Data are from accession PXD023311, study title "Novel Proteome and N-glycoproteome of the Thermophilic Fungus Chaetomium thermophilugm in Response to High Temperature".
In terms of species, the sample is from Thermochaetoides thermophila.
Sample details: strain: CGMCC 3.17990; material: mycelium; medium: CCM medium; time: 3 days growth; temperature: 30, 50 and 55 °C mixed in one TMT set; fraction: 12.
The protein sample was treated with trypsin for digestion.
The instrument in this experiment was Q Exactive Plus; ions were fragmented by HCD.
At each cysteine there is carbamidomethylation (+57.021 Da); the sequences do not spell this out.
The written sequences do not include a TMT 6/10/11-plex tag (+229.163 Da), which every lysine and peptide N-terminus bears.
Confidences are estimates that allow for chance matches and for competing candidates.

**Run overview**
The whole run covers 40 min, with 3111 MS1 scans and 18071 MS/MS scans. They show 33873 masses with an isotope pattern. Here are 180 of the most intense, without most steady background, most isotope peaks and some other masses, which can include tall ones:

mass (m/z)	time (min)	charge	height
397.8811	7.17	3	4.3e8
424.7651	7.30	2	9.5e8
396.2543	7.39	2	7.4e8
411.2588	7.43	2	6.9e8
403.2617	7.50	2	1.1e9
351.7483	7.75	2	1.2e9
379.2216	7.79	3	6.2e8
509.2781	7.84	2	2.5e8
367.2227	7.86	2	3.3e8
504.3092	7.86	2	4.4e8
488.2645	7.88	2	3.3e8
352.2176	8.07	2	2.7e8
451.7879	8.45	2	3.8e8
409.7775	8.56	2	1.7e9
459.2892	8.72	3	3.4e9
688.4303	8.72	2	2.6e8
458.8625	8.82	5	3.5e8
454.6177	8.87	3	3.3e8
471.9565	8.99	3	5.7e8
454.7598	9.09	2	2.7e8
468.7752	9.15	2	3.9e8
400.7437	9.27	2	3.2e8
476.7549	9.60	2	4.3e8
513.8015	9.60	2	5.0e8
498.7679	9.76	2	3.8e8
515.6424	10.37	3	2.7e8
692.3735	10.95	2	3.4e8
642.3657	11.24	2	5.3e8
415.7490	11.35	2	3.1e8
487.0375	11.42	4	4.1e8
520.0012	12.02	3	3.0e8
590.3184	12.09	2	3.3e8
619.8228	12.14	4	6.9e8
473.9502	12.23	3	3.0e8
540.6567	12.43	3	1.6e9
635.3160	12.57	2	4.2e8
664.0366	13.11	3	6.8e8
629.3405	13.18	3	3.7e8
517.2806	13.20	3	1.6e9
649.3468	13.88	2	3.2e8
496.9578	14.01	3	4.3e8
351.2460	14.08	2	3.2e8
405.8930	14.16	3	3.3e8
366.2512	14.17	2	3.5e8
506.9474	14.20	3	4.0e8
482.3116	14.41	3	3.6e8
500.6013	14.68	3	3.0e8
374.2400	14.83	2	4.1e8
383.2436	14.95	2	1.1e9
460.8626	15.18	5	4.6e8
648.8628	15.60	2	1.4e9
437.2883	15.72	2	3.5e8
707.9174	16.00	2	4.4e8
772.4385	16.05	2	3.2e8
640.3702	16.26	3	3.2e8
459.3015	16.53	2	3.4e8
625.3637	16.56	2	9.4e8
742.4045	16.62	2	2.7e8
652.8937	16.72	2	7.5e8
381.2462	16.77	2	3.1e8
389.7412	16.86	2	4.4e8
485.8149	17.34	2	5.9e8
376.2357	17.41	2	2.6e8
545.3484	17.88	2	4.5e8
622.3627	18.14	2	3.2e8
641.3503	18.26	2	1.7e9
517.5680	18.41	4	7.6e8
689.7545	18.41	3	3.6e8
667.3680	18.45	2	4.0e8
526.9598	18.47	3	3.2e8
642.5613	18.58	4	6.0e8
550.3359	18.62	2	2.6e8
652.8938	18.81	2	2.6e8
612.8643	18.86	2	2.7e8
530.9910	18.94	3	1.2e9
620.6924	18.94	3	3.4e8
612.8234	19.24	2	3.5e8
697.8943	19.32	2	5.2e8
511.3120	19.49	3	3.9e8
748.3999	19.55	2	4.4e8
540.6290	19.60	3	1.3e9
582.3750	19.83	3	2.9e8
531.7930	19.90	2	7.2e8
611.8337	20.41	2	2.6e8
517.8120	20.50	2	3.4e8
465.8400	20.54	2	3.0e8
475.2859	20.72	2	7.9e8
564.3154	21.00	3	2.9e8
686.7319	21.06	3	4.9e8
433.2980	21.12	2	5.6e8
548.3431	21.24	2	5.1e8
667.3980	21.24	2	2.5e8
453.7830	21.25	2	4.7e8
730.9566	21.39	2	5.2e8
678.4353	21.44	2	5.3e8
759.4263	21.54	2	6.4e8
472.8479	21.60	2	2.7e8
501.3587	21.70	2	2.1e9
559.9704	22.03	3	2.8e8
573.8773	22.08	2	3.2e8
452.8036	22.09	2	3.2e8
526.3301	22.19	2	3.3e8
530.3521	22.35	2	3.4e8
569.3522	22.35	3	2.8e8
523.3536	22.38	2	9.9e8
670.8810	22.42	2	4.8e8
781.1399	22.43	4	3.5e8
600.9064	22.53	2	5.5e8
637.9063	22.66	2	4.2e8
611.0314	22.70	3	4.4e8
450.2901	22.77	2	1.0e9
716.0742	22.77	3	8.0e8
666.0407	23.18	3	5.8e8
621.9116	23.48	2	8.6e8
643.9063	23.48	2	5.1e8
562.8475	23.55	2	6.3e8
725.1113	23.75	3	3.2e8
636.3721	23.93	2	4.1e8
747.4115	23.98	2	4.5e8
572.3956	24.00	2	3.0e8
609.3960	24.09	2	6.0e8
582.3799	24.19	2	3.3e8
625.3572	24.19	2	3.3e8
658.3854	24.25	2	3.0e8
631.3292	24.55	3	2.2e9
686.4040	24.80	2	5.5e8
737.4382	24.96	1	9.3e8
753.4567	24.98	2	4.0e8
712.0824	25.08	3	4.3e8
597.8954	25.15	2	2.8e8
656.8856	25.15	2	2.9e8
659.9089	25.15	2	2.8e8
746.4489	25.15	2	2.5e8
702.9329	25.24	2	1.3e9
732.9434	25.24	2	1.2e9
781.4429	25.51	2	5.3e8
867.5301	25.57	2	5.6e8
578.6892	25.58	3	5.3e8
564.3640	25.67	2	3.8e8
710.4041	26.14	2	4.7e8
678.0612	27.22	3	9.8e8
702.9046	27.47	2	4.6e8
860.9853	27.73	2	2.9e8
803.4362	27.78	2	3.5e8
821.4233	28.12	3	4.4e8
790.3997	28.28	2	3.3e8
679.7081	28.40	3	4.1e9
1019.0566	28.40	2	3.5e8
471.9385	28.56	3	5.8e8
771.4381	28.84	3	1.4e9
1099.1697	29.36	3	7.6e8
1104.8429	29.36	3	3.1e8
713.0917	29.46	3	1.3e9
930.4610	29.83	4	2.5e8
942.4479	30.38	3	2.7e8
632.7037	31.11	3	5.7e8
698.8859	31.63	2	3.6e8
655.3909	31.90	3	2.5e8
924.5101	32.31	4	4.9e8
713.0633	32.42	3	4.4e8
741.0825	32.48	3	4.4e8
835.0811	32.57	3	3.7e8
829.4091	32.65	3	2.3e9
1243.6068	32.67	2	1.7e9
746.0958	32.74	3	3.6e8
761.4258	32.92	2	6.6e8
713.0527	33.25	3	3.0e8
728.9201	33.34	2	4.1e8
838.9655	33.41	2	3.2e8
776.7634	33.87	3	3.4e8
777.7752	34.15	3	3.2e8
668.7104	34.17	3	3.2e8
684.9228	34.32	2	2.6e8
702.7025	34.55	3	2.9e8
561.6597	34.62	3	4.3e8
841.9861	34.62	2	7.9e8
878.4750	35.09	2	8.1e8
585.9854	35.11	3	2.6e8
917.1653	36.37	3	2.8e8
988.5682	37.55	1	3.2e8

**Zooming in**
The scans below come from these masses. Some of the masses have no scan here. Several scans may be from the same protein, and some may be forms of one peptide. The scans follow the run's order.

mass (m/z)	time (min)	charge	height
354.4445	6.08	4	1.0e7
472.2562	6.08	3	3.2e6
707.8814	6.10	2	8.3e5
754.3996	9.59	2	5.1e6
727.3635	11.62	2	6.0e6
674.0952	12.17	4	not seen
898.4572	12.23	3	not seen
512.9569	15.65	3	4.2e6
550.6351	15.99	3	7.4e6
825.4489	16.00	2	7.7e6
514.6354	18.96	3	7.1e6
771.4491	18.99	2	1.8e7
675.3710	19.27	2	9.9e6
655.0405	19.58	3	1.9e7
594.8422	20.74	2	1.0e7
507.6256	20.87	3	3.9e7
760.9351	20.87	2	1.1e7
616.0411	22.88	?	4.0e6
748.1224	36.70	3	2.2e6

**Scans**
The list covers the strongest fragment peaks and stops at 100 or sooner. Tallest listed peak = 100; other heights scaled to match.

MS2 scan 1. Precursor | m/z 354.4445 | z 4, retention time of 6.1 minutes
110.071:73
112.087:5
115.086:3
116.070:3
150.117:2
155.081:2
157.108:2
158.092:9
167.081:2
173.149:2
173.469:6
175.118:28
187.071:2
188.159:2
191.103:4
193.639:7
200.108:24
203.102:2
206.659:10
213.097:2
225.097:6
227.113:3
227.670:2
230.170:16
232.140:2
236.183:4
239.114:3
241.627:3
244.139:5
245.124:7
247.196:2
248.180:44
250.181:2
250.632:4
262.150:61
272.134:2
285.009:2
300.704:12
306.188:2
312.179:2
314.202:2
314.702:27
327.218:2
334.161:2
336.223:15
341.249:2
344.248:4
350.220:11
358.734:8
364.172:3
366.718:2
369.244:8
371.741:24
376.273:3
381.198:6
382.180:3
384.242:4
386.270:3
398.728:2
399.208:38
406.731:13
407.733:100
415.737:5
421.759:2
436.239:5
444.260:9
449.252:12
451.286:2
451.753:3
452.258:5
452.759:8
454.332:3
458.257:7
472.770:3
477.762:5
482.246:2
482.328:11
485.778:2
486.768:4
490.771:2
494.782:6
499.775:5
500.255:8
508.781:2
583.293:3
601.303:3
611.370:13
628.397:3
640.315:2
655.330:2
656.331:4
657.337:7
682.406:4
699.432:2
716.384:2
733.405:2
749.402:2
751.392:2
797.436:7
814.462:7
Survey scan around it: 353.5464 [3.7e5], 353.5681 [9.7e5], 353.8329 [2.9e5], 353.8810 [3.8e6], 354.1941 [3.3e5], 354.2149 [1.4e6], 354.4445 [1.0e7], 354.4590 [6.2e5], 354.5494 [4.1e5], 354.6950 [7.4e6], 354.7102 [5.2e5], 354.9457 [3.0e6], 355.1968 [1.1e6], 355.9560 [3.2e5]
Interpreted peaks:
- 175.118: y1
- 262.150: y2
- 399.208: y3
- 200.108: y3++
- 500.255: y4
- 250.632: y4++
- 601.303: y5
- 386.270: b1
- 193.639: b1++
- 250.181: b2++
- 628.397: b3
- 314.702: b3++
- 699.432: b4
- 350.220: b4++
- 814.462: b5
- 407.733: b5++
- 458.257: b6++
- 508.781: b7++
- 157.108: y1-H2O
- 158.092: y1-NH3
- 244.139: y2-H2O
- 245.124: y2-NH3
- 381.198: y3-H2O
- 382.180: y3-NH3
- 191.103: y3-H2O++
- 482.246: y4-H2O
- 241.627: y4-H2O++
- 583.293: y5-H2O
- 482.328: b2-NH3
- 611.370: b3-NH3
- 306.188: b3-NH3++
- 682.406: b4-NH3
- 797.436: b5-NH3
- 398.728: b5-H2O++
- 449.252: b6-H2O++
- 499.775: b7-H2O++
- 187.071: int. AD
- 203.102: int. TT
- 225.097: int. HS
- 239.114: int. TH
- 110.071: immonium H
- 112.087: immonium R-NH3
- 230.170: tag ion
Best match: RIEADTTHSR (99%)
Protein: Uncharacterized protein (CTHT_0039320, G0S3Y5, Chaetomium thermophilum)

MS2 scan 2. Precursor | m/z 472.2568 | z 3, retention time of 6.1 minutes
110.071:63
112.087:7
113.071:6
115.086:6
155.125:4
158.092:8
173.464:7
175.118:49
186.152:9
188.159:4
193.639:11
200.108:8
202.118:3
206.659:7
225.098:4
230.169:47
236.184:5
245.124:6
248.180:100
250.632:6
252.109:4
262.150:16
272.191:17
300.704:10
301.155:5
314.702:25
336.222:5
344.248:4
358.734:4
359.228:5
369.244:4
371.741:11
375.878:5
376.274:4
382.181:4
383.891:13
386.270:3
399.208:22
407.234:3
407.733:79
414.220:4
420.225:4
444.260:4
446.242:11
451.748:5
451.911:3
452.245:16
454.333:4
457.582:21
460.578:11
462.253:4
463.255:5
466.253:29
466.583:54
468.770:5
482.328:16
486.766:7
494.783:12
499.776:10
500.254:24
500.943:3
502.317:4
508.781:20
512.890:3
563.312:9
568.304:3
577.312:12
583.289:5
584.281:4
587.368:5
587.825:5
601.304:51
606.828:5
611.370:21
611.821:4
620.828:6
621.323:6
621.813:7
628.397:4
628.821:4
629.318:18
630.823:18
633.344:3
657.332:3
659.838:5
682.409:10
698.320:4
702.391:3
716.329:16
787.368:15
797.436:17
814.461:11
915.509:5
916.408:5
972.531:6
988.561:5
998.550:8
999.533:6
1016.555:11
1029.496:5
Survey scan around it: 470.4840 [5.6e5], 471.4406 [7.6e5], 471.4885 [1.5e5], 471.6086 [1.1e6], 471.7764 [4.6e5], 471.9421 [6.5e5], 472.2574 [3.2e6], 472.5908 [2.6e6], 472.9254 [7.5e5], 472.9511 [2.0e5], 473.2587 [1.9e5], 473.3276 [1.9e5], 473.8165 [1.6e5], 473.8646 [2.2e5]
The same neutral mass as scan 1, in a different charge state and at about the same time. The peaks in common include that scan's b7++, y1, y2, y3, y3++, y4, y4++ and y5.
Interpreted peaks:
- 175.118: y1
- 262.150: y2
- 399.208: y3
- 200.108: y3++
- 500.254: y4
- 250.632: y4++
- 601.304: y5
- 301.155: y5++
- 716.329: y6
- 787.368: y7
- 916.408: y8
- 1029.496: y9
- 386.270: b1
- 193.639: b1++
- 628.397: b3
- 314.702: b3++
- 814.461: b5
- 407.733: b5++
- 915.509: b6
- 1016.555: b7
- 508.781: b7++
- 577.312: b8++
- 620.828: b9++
- 158.092: y1-NH3
- 245.124: y2-NH3
- 382.181: y3-NH3
- 583.289: y5-H2O
- 584.281: y5-NH3
- 698.320: y6-H2O
- 482.328: b2-NH3
- 611.370: b3-NH3
- 682.409: b4-NH3
- 797.436: b5-NH3
- 998.550: b7-H2O
- 999.533: b7-NH3
- 499.776: b7-H2O++
- 568.304: b8-H2O++
- 611.821: b9-H2O++
- 988.561: a7
- 466.253: prec-H2O+++
- 466.583: prec-NH3+++
- 225.098: int. HS
- 110.071: immonium H
- 112.087: immonium R-NH3
- 230.169: tag ion
Best match: RIEADTTHSR (99%)
Protein: Uncharacterized protein (CTHT_0039320, G0S3Y5, Chaetomium thermophilum)

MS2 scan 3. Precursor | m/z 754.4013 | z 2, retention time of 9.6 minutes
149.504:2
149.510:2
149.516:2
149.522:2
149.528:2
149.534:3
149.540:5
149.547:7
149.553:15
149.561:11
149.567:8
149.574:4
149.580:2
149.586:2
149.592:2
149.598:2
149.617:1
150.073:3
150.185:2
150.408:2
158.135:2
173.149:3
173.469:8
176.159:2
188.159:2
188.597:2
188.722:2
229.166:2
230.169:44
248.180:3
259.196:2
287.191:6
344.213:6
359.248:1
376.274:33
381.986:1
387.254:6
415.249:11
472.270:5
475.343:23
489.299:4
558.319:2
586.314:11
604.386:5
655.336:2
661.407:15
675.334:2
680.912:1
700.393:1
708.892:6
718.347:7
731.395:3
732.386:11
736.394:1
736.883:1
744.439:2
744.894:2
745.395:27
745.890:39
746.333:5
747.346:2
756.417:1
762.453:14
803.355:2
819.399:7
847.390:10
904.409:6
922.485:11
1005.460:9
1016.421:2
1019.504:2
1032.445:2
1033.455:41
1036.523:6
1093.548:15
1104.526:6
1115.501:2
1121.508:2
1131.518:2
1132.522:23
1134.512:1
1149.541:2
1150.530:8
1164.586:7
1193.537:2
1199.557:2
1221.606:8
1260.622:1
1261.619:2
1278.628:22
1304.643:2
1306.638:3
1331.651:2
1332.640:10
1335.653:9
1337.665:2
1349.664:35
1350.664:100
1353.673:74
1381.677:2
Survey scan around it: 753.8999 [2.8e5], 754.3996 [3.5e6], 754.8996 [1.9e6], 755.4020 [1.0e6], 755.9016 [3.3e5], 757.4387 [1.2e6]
Interpreted peaks:
- 376.274: y1
- 475.343: y2
- 604.386: y3
- 661.407: y4
- 762.453: y5
- 922.485: y6
- 1036.523: y7
- 1093.548: y8
- 1164.586: y9
- 1221.606: y10
- 287.191: b1
- 344.213: b2
- 415.249: b3
- 472.270: b4
- 586.314: b5
- 847.390: b7
- 904.409: b8
- 1033.455: b9
- 1132.522: b10
- 359.248: y1-NH3
- 744.439: y5-H2O
- 1019.504: y7-NH3
- 1016.421: b9-NH3
- 1115.501: b10-NH3
- 259.196: a1
- 387.254: a3
- 558.319: a5
- 819.399: a7
- 1005.460: a9
- 1104.526: a10
- 745.395: prec-H2O++
- 745.890: prec-NH3++
- 230.169: tag ion
Best match: GGAGNCTGEVK (99%)
Protein: MARVEL domain-containing protein (CTHT_0065350, G0SG78, Chaetomium thermophilum)

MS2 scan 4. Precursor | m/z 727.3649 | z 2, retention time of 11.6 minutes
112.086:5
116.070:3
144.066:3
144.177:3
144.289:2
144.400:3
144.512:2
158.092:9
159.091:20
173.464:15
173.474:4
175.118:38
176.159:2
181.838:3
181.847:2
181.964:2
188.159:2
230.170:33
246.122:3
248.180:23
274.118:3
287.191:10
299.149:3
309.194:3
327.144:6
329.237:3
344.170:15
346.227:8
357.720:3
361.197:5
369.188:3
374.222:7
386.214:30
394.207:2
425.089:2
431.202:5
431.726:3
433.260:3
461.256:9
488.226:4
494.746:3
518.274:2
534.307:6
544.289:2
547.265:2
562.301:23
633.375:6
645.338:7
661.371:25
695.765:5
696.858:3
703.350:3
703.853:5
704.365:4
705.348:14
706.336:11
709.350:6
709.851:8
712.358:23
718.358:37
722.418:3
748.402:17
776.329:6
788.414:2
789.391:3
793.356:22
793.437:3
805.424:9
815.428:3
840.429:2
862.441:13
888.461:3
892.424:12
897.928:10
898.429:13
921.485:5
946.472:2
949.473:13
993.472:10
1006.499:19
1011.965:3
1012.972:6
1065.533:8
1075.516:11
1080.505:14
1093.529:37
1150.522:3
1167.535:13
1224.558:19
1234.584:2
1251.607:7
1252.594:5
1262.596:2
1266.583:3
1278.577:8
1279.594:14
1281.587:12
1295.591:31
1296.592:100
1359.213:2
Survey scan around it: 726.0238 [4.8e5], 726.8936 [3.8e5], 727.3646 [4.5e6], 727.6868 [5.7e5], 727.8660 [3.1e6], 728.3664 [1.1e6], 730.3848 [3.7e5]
Interpreted peaks:
- 175.118: y1
- 361.197: y2
- 793.356: y8
- 892.424: y9
- 993.472: y10
- 1080.505: y11
- 1167.535: y12
- 287.191: b1
- 374.222: b2
- 461.256: b3
- 562.301: b4
- 661.371: b5
- 748.402: b6
- 805.424: b7
- 862.441: b8
- 949.473: b9
- 1006.499: b10
- 1093.529: b11
- 158.092: y1-NH3
- 344.170: y2-NH3
- 431.202: y3-NH3
- 488.226: y4-NH3
- 776.329: y8-NH3
- 544.289: b4-H2O
- 1075.516: b11-H2O
- 346.227: a2
- 433.260: a3
- 534.307: a4
- 633.375: a5
- 921.485: a9
- 1065.533: a11
- 718.358: prec-H2O++
- 246.122: int. SW-CO
- 274.118: int. SW
- 112.086: immonium R-NH3
- 159.091: immonium W
- 230.170: tag ion
Best match: GSSTVSGGSGSWR (99%)
Protein: Uncharacterized protein (CTHT_0039320, G0S3Y5, Chaetomium thermophilum)

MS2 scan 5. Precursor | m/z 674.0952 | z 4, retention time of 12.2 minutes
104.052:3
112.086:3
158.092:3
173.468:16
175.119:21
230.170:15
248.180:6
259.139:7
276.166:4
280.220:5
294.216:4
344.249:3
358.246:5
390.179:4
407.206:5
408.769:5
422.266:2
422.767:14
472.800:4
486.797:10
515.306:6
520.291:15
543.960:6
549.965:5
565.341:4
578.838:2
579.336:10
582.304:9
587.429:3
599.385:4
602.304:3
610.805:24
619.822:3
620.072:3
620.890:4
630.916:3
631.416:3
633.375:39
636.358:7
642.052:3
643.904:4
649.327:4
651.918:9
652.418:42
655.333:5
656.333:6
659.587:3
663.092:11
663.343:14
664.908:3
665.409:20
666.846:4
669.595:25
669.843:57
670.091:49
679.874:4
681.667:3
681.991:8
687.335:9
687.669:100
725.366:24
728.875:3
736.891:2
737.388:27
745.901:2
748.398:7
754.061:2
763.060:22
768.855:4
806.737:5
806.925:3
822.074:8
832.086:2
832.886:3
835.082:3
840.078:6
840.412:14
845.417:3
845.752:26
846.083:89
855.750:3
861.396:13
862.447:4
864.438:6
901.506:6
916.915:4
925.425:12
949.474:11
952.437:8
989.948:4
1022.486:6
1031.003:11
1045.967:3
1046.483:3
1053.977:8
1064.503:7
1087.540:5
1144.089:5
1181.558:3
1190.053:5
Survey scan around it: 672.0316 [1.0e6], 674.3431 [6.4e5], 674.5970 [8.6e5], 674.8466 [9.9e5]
Interpreted peaks:
- 175.119: y1
- 276.166: y2
- 407.206: y3
- 520.291: y4
- 633.375: y5
- 748.398: y6
- 862.447: y7
- 949.474: y8
- 1064.503: y9
- 610.805: y10++
- 768.855: y13++
- 832.886: y14++
- 861.396: y15++
- 925.425: y16++
- 989.948: y17++
- 1053.977: y18++
- 587.429: b1
- 294.216: b1++
- 358.246: b2++
- 422.767: b3++
- 486.797: b4++
- 515.306: b5++
- 579.336: b6++
- 636.358: b7++
- 679.874: b8++
- 737.388: b9++
- 543.960: b10+++
- 582.304: b11+++
- 649.327: b13+++
- 1031.003: b14++
- 687.669: b14+++
- 1087.540: b15++
- 725.366: b15+++
- 1144.089: b16++
- 763.060: b16+++
- 806.737: b17+++
- 158.092: y1-NH3
- 259.139: y2-NH3
- 390.179: y3-NH3
- 845.417: y7-NH3
- 1046.483: y9-H2O
- 916.915: y16-NH3++
- 728.875: b9-NH3++
- 806.925: b10-NH3++
- 864.438: b11-NH3++
- 1022.486: b14-NH3++
- 669.595: prec-H2O++++
- 669.843: prec-NH3++++
- 104.052: immonium M
- 112.086: immonium R-NH3
- 230.170: tag ion
- 670.091: prec-NH3++++ M+1
Best match: KQEQGQNSDRDSNDILMTR (99%)
Protein: pyridoxal kinase (CTHT_0061020, G0SF71, Chaetomium thermophilum)

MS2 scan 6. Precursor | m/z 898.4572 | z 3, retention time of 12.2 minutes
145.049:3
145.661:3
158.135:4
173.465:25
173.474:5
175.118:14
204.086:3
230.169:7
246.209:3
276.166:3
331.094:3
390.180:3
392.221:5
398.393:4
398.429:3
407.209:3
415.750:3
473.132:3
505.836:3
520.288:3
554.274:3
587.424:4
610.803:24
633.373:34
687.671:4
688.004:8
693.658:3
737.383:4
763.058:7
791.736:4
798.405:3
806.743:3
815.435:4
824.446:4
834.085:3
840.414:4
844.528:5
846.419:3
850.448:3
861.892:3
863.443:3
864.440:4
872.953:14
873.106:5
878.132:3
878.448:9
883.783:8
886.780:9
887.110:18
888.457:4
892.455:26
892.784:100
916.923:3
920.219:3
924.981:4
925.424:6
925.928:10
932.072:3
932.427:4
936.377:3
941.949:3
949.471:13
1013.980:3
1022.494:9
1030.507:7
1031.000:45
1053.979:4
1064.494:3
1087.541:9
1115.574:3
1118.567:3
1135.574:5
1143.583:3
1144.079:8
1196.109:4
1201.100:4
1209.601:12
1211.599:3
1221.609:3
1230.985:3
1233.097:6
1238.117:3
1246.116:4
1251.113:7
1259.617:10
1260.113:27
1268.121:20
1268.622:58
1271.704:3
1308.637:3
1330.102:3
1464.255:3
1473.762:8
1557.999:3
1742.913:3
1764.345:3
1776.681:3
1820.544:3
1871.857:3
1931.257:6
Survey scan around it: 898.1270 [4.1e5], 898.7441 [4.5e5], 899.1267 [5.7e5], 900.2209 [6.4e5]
The same neutral mass as scan 5, at another charge and at about the same time. Shared peaks include that scan's y3, y4, y5, y8, y9, y10++, y16++ and y18++.
Interpreted peaks:
- 175.118: y1
- 276.166: y2
- 407.209: y3
- 520.288: y4
- 633.373: y5
- 949.471: y8
- 1064.494: y9
- 610.803: y10++
- 925.424: y16++
- 1053.979: y18++
- 587.424: b1
- 844.528: b3
- 1271.704: b7
- 1473.762: b9
- 737.383: b9++
- 815.435: b10++
- 872.953: b11++
- 1031.000: b14++
- 1087.541: b15++
- 1144.079: b16++
- 1209.601: b17++
- 1260.113: b18++
- 390.180: y3-NH3
- 864.440: b11-NH3++
- 1022.494: b14-NH3++
- 1135.574: b16-NH3++
- 1201.100: b17-NH3++
- 1251.113: b18-H2O++
- 892.455: prec-H2O+++
- 892.784: prec-NH3+++
- 230.169: tag ion
- 925.928: y16++ M+1
Best match: KQEQGQNSDRDSNDILMTR (99%)
Protein: pyridoxal kinase (CTHT_0061020, G0SF71, Chaetomium thermophilum)

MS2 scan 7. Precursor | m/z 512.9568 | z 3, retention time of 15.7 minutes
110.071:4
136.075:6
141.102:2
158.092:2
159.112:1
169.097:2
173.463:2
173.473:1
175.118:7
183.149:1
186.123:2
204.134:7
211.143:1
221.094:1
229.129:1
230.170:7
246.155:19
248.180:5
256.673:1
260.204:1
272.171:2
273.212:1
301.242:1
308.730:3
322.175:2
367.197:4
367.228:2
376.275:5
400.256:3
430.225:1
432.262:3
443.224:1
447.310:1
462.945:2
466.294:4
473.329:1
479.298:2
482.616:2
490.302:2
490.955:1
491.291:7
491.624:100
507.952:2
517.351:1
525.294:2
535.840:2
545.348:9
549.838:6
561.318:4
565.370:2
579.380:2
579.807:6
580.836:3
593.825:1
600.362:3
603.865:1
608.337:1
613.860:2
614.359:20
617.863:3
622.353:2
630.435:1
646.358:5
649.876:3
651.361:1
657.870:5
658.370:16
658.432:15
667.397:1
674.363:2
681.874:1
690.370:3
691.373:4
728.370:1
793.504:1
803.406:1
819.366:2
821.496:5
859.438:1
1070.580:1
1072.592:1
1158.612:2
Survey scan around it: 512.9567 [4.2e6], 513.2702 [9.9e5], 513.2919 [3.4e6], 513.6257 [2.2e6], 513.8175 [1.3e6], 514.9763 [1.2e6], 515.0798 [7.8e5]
Interpreted peaks:
- 175.118: y1
- 246.155: y2
- 674.363: y5
- 803.406: y6
- 580.836: y7++
- 432.262: b3++
- 525.294: b4++
- 646.358: b6++
- 681.874: b7++
- 158.092: y1-NH3
- 229.129: y2-NH3
- 491.624: prec-CH4SO+++
- 230.170: tag ion
Best match: M(+15.99)KEWIEAR (90%)
Protein: Branched-chain-amino-acid aminotransferase (CTHT_0042870, G0SAN1, Chaetomium thermophilum)

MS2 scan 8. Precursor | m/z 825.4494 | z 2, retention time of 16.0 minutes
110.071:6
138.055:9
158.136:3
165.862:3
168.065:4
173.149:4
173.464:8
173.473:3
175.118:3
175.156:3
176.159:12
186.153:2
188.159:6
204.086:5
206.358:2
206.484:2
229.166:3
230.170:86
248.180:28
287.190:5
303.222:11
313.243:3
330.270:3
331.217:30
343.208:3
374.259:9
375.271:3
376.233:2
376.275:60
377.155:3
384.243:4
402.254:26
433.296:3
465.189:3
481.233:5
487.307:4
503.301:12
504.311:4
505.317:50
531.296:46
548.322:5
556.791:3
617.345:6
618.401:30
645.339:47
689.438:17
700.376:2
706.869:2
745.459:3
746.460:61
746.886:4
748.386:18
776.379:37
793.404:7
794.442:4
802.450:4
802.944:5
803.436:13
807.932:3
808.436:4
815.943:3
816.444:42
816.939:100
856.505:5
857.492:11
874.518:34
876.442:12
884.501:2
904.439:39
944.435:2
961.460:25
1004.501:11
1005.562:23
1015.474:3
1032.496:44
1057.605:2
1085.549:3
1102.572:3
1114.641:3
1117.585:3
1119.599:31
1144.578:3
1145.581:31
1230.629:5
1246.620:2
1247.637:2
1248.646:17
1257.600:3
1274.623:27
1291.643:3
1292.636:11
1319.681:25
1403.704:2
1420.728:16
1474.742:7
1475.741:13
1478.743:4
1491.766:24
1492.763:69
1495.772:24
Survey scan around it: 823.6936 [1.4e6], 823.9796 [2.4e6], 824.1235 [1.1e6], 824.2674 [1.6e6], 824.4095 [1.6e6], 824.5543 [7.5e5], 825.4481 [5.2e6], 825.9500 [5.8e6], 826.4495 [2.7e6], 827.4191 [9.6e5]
Interpreted peaks:
- 376.275: y1
- 505.317: y2
- 618.401: y3
- 689.438: y4
- 746.460: y5
- 874.518: y6
- 1005.562: y7
- 1119.599: y8
- 1248.646: y9
- 1319.681: y10
- 331.217: b1
- 402.254: b2
- 531.296: b3
- 645.339: b4
- 776.379: b5
- 904.439: b6
- 961.460: b7
- 1032.496: b8
- 1145.581: b9
- 1274.623: b10
- 487.307: y2-H2O
- 856.505: y6-H2O
- 857.492: y6-NH3
- 1102.572: y8-NH3
- 1230.629: y9-H2O
- 384.243: b2-H2O
- 944.435: b7-NH3
- 1015.474: b8-NH3
- 1257.600: b10-NH3
- 303.222: a1
- 374.259: a2
- 503.301: a3
- 617.345: a4
- 748.386: a5
- 876.442: a6
- 1004.501: a8
- 1117.585: a9
- 1246.620: a10
- 816.444: prec-H2O++
- 816.939: prec-NH3++
- 230.170: tag ion
Best match: TAENMQGAIEK (99%)
Protein: pyridoxal kinase (CTHT_0061020, G0SF71, Chaetomium thermophilum)

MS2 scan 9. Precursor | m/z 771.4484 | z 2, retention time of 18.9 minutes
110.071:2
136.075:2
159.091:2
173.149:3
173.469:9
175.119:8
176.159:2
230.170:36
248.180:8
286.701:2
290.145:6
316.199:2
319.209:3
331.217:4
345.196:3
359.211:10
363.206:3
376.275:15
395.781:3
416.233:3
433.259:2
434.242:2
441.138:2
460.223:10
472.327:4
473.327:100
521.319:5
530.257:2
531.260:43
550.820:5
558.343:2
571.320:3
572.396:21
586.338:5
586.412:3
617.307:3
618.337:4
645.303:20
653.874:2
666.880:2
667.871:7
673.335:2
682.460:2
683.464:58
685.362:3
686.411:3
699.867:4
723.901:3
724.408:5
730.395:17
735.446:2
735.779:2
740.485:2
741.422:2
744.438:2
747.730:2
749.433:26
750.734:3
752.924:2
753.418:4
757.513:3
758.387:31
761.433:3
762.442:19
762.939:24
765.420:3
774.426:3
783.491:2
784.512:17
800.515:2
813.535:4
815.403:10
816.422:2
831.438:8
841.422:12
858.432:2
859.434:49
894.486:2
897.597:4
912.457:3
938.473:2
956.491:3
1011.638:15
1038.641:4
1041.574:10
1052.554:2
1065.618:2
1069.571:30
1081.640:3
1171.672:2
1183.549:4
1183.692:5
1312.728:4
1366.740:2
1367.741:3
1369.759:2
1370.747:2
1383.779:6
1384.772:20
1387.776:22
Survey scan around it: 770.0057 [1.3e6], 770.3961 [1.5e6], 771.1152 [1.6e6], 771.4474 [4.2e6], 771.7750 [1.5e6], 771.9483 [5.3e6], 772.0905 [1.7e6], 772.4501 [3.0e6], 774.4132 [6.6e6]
Interpreted peaks:
- 376.275: y1
- 473.327: y2
- 586.412: y3
- 683.464: y4
- 784.512: y5
- 897.597: y6
- 1011.638: y7
- 1183.692: y9
- 359.211: b1
- 416.233: b2
- 531.260: b3
- 645.303: b4
- 758.387: b5
- 859.434: b6
- 956.491: b7
- 1069.571: b8
- 841.422: b6-H2O
- 938.473: b7-H2O
- 1052.554: b8-NH3
- 331.217: a1
- 617.307: a4
- 730.395: a5
- 831.438: a6
- 1041.574: a8
- 762.442: prec-H2O++
- 762.939: prec-NH3++
- 230.170: tag ion
Best match: EGDNLTPLPK (99%)
Protein: MARVEL domain-containing protein (CTHT_0065350, G0SG78, Chaetomium thermophilum)

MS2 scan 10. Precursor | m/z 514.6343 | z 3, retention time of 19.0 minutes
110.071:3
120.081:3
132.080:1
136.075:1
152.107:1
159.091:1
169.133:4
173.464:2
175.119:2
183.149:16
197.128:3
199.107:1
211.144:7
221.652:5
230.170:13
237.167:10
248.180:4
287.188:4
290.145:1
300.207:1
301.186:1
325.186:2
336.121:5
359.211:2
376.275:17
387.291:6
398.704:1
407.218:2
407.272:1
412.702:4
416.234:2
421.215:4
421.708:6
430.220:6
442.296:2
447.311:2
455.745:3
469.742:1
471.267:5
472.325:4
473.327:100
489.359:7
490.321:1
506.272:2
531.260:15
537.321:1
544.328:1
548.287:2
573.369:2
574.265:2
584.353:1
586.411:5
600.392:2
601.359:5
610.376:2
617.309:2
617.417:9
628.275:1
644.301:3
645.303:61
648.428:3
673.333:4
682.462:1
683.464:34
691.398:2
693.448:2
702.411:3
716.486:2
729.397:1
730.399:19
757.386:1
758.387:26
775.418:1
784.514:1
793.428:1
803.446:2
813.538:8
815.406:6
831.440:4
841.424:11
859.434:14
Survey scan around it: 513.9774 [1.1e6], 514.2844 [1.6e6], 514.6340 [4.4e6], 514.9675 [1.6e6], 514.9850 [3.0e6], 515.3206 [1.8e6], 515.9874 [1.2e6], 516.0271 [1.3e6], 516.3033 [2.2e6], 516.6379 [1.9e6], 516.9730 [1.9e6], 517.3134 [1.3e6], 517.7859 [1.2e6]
Same neutral mass as scan 9, in a different charge state and at about the same time. Shared peaks include that scan's b4, b5, b6, y1, y2, y3, y4 and y5.
Interpreted peaks:
- 376.275: y1
- 473.327: y2
- 237.167: y2++
- 586.411: y3
- 683.464: y4
- 784.514: y5
- 359.211: b1
- 416.234: b2
- 531.260: b3
- 645.303: b4
- 758.387: b5
- 859.434: b6
- 628.275: b4-NH3
- 841.424: b6-H2O
- 617.309: a4
- 831.440: a6
- 183.149: int. PL-CO
- 199.107: int. TP
- 211.144: int. PL
- 230.170: tag ion
Best match: EGDNLTPLPK (99%)
Protein: MARVEL domain-containing protein (CTHT_0065350, G0SG78, Chaetomium thermophilum)

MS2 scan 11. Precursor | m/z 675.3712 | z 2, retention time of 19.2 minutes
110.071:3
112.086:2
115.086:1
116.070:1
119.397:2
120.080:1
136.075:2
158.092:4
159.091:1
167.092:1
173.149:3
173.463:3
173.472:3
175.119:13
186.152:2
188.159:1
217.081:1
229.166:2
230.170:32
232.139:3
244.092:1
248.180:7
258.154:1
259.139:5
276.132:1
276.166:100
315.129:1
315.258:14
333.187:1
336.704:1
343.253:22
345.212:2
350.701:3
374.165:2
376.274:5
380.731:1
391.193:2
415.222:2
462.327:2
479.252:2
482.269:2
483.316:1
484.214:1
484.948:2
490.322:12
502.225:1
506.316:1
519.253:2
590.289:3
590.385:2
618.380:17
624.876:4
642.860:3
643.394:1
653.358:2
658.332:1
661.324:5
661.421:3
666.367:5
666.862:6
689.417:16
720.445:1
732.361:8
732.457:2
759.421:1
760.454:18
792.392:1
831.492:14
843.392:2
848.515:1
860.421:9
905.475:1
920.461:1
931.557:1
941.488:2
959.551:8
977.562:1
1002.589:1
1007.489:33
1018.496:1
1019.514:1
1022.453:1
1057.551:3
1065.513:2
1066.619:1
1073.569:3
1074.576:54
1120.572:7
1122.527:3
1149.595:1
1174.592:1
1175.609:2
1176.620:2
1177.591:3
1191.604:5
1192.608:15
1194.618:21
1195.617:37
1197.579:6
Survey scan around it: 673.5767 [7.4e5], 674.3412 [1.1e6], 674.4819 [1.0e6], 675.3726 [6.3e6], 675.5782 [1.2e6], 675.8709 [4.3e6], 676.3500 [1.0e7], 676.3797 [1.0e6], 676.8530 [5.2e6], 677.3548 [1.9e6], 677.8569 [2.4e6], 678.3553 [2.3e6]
Interpreted peaks:
- 175.119: y1
- 276.166: y2
- 391.193: y3
- 519.253: y4
- 590.289: y5
- 661.324: y6
- 732.361: y7
- 860.421: y8
- 1007.489: y9
- 343.253: b1
- 490.322: b2
- 618.380: b3
- 689.417: b4
- 760.454: b5
- 831.492: b6
- 959.551: b7
- 1074.576: b8
- 158.092: y1-NH3
- 258.154: y2-H2O
- 259.139: y2-NH3
- 374.165: y3-NH3
- 502.225: y4-NH3
- 843.392: y8-NH3
- 1057.551: b8-NH3
- 315.258: a1
- 462.327: a2
- 590.385: a3
- 661.421: a4
- 732.457: a5
- 931.557: a7
- 666.367: prec-H2O++
- 666.862: prec-NH3++
- 217.081: int. DT
- 244.092: int. QD
- 276.132: int. FQ
- 315.129: int. AQD
- 112.086: immonium R-NH3
- 120.080: immonium F
- 230.170: tag ion
Best match: IFQAAAQDTR (99%)
Protein: Serine/threonine-protein phosphatase (CTHT_0032390, G0S563, Chaetomium thermophilum)
Probable co-eluting peptide: GPFTCLNSAR (2+), giving y3 333.187, b5 792.392, b6 905.475, b7 1019.514, y9 1065.513, b9 1177.591

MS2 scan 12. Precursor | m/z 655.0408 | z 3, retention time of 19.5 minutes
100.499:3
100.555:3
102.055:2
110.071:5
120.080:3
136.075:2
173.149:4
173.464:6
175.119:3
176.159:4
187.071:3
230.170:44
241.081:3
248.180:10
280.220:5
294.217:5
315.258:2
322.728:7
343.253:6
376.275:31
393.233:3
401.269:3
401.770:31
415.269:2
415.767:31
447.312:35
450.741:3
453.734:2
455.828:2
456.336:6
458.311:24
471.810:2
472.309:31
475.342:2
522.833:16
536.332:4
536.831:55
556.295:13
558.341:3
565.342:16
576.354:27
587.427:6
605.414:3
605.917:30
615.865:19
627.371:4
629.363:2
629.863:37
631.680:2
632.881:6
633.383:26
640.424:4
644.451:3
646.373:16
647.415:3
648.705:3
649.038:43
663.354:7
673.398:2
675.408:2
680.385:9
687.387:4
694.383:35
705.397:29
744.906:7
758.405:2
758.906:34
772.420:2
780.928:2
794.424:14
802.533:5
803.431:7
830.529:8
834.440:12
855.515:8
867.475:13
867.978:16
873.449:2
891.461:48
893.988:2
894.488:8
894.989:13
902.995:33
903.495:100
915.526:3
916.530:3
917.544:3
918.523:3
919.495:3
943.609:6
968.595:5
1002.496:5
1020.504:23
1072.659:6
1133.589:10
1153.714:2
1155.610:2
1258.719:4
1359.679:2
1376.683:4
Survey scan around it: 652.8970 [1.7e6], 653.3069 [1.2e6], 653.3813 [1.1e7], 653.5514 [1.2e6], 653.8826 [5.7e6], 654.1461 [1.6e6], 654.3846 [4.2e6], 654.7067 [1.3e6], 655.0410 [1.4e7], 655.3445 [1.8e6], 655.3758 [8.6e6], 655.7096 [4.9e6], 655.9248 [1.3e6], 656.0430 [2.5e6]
Interpreted peaks:
- 376.275: y1
- 447.312: y2
- 576.354: y3
- 705.397: y4
- 834.440: y5
- 891.461: y6
- 1020.504: y7
- 1133.589: y8
- 1376.683: y10
- 587.427: b1
- 294.217: b1++
- 644.451: b2
- 322.728: b2++
- 830.529: b3
- 415.767: b3++
- 943.609: b4
- 472.309: b4++
- 1072.659: b5
- 536.831: b5++
- 565.342: b6++
- 1258.719: b7
- 629.863: b7++
- 694.383: b8++
- 758.906: b9++
- 794.424: b10++
- 558.341: y3-H2O
- 687.387: y4-H2O
- 873.449: y6-H2O
- 1002.496: y7-H2O
- 802.533: a3
- 649.038: prec-H2O+++
- 187.071: int. EG
- 102.055: immonium E
- 230.170: tag ion
Best match: KGWLEGEEEAK (99%)
Protein: Lipocalin-like domain-containing protein (CTHT_0053430, G0SDY3, Chaetomium thermophilum)

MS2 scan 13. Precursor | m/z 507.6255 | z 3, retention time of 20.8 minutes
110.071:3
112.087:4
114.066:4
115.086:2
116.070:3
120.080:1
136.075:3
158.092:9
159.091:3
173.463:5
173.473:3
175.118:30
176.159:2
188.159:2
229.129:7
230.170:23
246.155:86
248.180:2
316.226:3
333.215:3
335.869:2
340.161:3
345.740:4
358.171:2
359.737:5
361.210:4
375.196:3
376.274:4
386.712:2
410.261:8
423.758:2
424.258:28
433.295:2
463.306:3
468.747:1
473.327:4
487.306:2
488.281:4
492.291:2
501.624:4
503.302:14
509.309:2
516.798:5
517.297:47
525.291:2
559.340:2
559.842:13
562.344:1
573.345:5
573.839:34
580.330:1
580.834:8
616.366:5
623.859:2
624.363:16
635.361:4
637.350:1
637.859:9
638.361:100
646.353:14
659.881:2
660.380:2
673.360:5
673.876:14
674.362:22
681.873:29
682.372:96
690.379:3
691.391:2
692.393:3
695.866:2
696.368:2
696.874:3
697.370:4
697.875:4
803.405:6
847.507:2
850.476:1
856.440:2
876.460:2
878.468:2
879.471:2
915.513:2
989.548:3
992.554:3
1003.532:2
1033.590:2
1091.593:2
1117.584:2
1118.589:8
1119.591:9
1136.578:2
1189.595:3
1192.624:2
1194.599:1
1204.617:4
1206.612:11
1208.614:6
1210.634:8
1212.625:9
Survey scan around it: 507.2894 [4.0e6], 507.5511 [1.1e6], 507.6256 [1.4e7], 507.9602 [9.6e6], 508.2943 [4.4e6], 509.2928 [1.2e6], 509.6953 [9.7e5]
Against scan 7, this peptide measures about 15.99 Da lighter. Shared peaks include scan 7's y1, y2, y5, y6 and y7++. Moved by the same mass, divided by the ion's charge: scan 7's b3++ to 424.258, b4++ to 517.297, b6++ to 638.361, b7++ to 673.876.
Interpreted peaks:
- 175.118: y1
- 246.155: y2
- 375.196: y3
- 488.281: y4
- 674.362: y5
- 803.405: y6
- 580.834: y7++
- 361.210: b1
- 359.737: b2++
- 847.507: b3
- 424.258: b3++
- 1033.590: b4
- 517.297: b4++
- 573.839: b5++
- 638.361: b6++
- 673.876: b7++
- 158.092: y1-NH3
- 229.129: y2-NH3
- 358.171: y3-NH3
- 333.215: a1
- 501.624: prec-H2O+++
- 487.306: int. KE
- 112.087: immonium R-NH3
- 159.091: immonium W
- 230.170: tag ion
Best match: MKEWIEAR (99%)
Protein: Branched-chain-amino-acid aminotransferase (CTHT_0042870, G0SAN1, Chaetomium thermophilum)

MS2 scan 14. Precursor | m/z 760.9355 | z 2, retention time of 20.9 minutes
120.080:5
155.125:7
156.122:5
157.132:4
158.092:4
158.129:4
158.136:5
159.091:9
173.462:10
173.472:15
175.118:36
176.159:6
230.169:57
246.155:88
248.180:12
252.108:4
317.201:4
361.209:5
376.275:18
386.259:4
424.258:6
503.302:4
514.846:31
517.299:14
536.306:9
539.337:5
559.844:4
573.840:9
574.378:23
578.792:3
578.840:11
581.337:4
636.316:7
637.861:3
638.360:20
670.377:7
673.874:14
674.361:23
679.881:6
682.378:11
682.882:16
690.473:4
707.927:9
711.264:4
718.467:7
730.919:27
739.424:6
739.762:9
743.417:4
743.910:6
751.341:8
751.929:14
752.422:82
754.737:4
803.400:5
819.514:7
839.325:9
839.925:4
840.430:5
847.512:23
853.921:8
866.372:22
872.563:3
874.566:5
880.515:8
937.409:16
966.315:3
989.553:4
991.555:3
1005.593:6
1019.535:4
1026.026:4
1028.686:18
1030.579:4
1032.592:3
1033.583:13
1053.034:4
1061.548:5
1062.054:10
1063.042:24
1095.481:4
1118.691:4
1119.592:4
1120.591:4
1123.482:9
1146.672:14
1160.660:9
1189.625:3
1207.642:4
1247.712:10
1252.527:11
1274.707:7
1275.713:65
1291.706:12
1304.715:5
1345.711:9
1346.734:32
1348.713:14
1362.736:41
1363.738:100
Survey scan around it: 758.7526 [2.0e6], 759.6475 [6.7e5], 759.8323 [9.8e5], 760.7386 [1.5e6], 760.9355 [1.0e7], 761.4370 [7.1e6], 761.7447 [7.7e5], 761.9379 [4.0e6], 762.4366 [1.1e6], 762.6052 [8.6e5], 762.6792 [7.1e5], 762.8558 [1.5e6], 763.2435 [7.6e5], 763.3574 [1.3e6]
Same neutral mass as scan 13, in a different charge state and at about the same time. Recurring here: scan 13's b4++, b5++, b6++, b7++, y1, y2, y5 and y6.
Interpreted peaks:
- 175.118: y1
- 246.155: y2
- 674.361: y5
- 803.400: y6
- 1160.660: y7
- 361.209: b1
- 718.467: b2
- 847.512: b3
- 1033.583: b4
- 517.299: b4++
- 1146.672: b5
- 573.840: b5++
- 1275.713: b6
- 638.360: b6++
- 673.874: b7++
- 158.092: y1-NH3
- 690.473: a2
- 819.514: a3
- 1005.593: a4
- 1247.712: a6
- 751.929: prec-H2O++
- 752.422: prec-NH3++
- 159.091: immonium W
- 230.169: tag ion
Best match: MKEWIEAR (99%)
Protein: Branched-chain-amino-acid aminotransferase (CTHT_0042870, G0SAN1, Chaetomium thermophilum)

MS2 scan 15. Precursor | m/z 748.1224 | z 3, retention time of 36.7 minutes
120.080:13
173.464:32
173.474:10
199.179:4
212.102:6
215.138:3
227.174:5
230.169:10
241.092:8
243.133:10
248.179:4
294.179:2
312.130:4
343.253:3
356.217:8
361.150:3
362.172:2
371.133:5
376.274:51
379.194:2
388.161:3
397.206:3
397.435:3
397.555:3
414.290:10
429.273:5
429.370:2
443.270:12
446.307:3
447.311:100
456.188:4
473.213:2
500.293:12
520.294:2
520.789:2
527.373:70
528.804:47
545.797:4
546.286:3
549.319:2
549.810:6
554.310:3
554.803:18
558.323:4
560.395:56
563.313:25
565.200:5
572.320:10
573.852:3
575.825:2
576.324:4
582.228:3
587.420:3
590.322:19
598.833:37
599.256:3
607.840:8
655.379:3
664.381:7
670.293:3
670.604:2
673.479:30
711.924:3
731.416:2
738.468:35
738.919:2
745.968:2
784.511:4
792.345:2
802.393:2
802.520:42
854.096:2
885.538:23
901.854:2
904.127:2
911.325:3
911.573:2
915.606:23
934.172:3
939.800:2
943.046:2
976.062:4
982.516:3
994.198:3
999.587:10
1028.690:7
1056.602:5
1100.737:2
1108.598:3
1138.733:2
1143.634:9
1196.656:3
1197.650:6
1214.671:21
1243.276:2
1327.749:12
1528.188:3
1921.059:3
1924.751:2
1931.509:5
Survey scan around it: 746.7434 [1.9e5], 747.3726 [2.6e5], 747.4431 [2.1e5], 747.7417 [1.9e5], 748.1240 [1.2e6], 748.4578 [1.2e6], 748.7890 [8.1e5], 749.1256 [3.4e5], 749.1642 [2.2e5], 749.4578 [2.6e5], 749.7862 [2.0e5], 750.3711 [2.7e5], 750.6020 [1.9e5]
Interpreted peaks:
- 376.274: y1
- 447.311: y2
- 560.395: y3
- 673.479: y4
- 802.520: y5
- 915.606: y6
- 1028.690: y7
- 343.253: b1
- 414.290: b2
- 527.373: b3
- 738.468: b5
- 885.538: b6
- 999.587: b7
- 1056.602: b8
- 1143.634: b9
- 1214.671: b10
- 1327.749: b11
- 784.511: y5-H2O
- 1196.656: b10-H2O
- 1197.650: b10-NH3
- 199.179: int. LI-CO
- 212.102: int. PN
- 215.138: int. IE-CO
- 227.174: int. LI
- 243.133: int. IE
- 356.217: int. LIE
- 473.213: int. PNFN
- 120.080: immonium F
- 230.169: tag ion
Best match: IALPNFNGSALIELIAK (99%)
Protein: Branched-chain-amino-acid aminotransferase (CTHT_0042870, G0SAN1, Chaetomium thermophilum)

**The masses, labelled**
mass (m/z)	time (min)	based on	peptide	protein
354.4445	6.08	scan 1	RIEADTTHSR	Uncharacterized protein (G0S3Y5)
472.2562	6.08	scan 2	RIEADTTHSR	Uncharacterized protein (G0S3Y5)
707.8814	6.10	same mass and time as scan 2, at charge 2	RIEADTTHSR	Uncharacterized protein (G0S3Y5)
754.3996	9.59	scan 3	GGAGNCTGEVK	MARVEL domain-containing protein (G0SG78)
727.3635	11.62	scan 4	GSSTVSGGSGSWR	Uncharacterized protein (G0S3Y5)
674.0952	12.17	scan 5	KQEQGQNSDRDSNDILMTR	pyridoxal kinase (G0SF71)
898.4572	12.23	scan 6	KQEQGQNSDRDSNDILMTR	pyridoxal kinase (G0SF71)
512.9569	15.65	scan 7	M(+15.99)KEWIEAR	Branched-chain-amino-acid aminotransferase (G0SAN1)
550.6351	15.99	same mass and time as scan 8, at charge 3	TAENMQGAIEK	pyridoxal kinase (G0SF71)
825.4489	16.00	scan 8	TAENMQGAIEK	pyridoxal kinase (G0SF71)
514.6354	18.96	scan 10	EGDNLTPLPK	MARVEL domain-containing protein (G0SG78)
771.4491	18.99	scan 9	EGDNLTPLPK	MARVEL domain-containing protein (G0SG78)
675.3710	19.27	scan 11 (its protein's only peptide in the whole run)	IFQAAAQDTR	Serine/threonine-protein phosphatase (G0S563) (rests on one peptide)
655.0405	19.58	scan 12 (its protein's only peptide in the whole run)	KGWLEGEEEAK	Lipocalin-like domain-containing protein (G0SDY3) (rests on one peptide)
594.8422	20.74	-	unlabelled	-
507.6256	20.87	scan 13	MKEWIEAR	Branched-chain-amino-acid aminotransferase (G0SAN1)
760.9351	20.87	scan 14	MKEWIEAR	Branched-chain-amino-acid aminotransferase (G0SAN1)
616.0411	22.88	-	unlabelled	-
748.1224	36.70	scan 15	IALPNFNGSALIELIAK	Branched-chain-amino-acid aminotransferase (G0SAN1)

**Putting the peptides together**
- Scans 1, 2 and 4: 2 peptides of Uncharacterized protein (CTHT_0039320, G0S3Y5, Chaetomium thermophilum). These scans cover residues 461-473 and 914-923 of its 1262 residues.
- Scans 3, 9 and 10: 2 peptides of MARVEL domain-containing protein (CTHT_0065350, G0SG78, Chaetomium thermophilum). These scans cover residues 103-113 and 129-138 of its 313 residues.
- Scans 5, 6 and 8: 2 peptides of pyridoxal kinase (CTHT_0061020, G0SF71, Chaetomium thermophilum). These scans cover residues 261-279 and 313-323 of its 392 residues.
- Scans 7, 13, 14 and 15: 2 peptides of Branched-chain-amino-acid aminotransferase (CTHT_0042870, G0SAN1, Chaetomium thermophilum). These scans cover residues 151-167 and 394-401 of its 414 residues.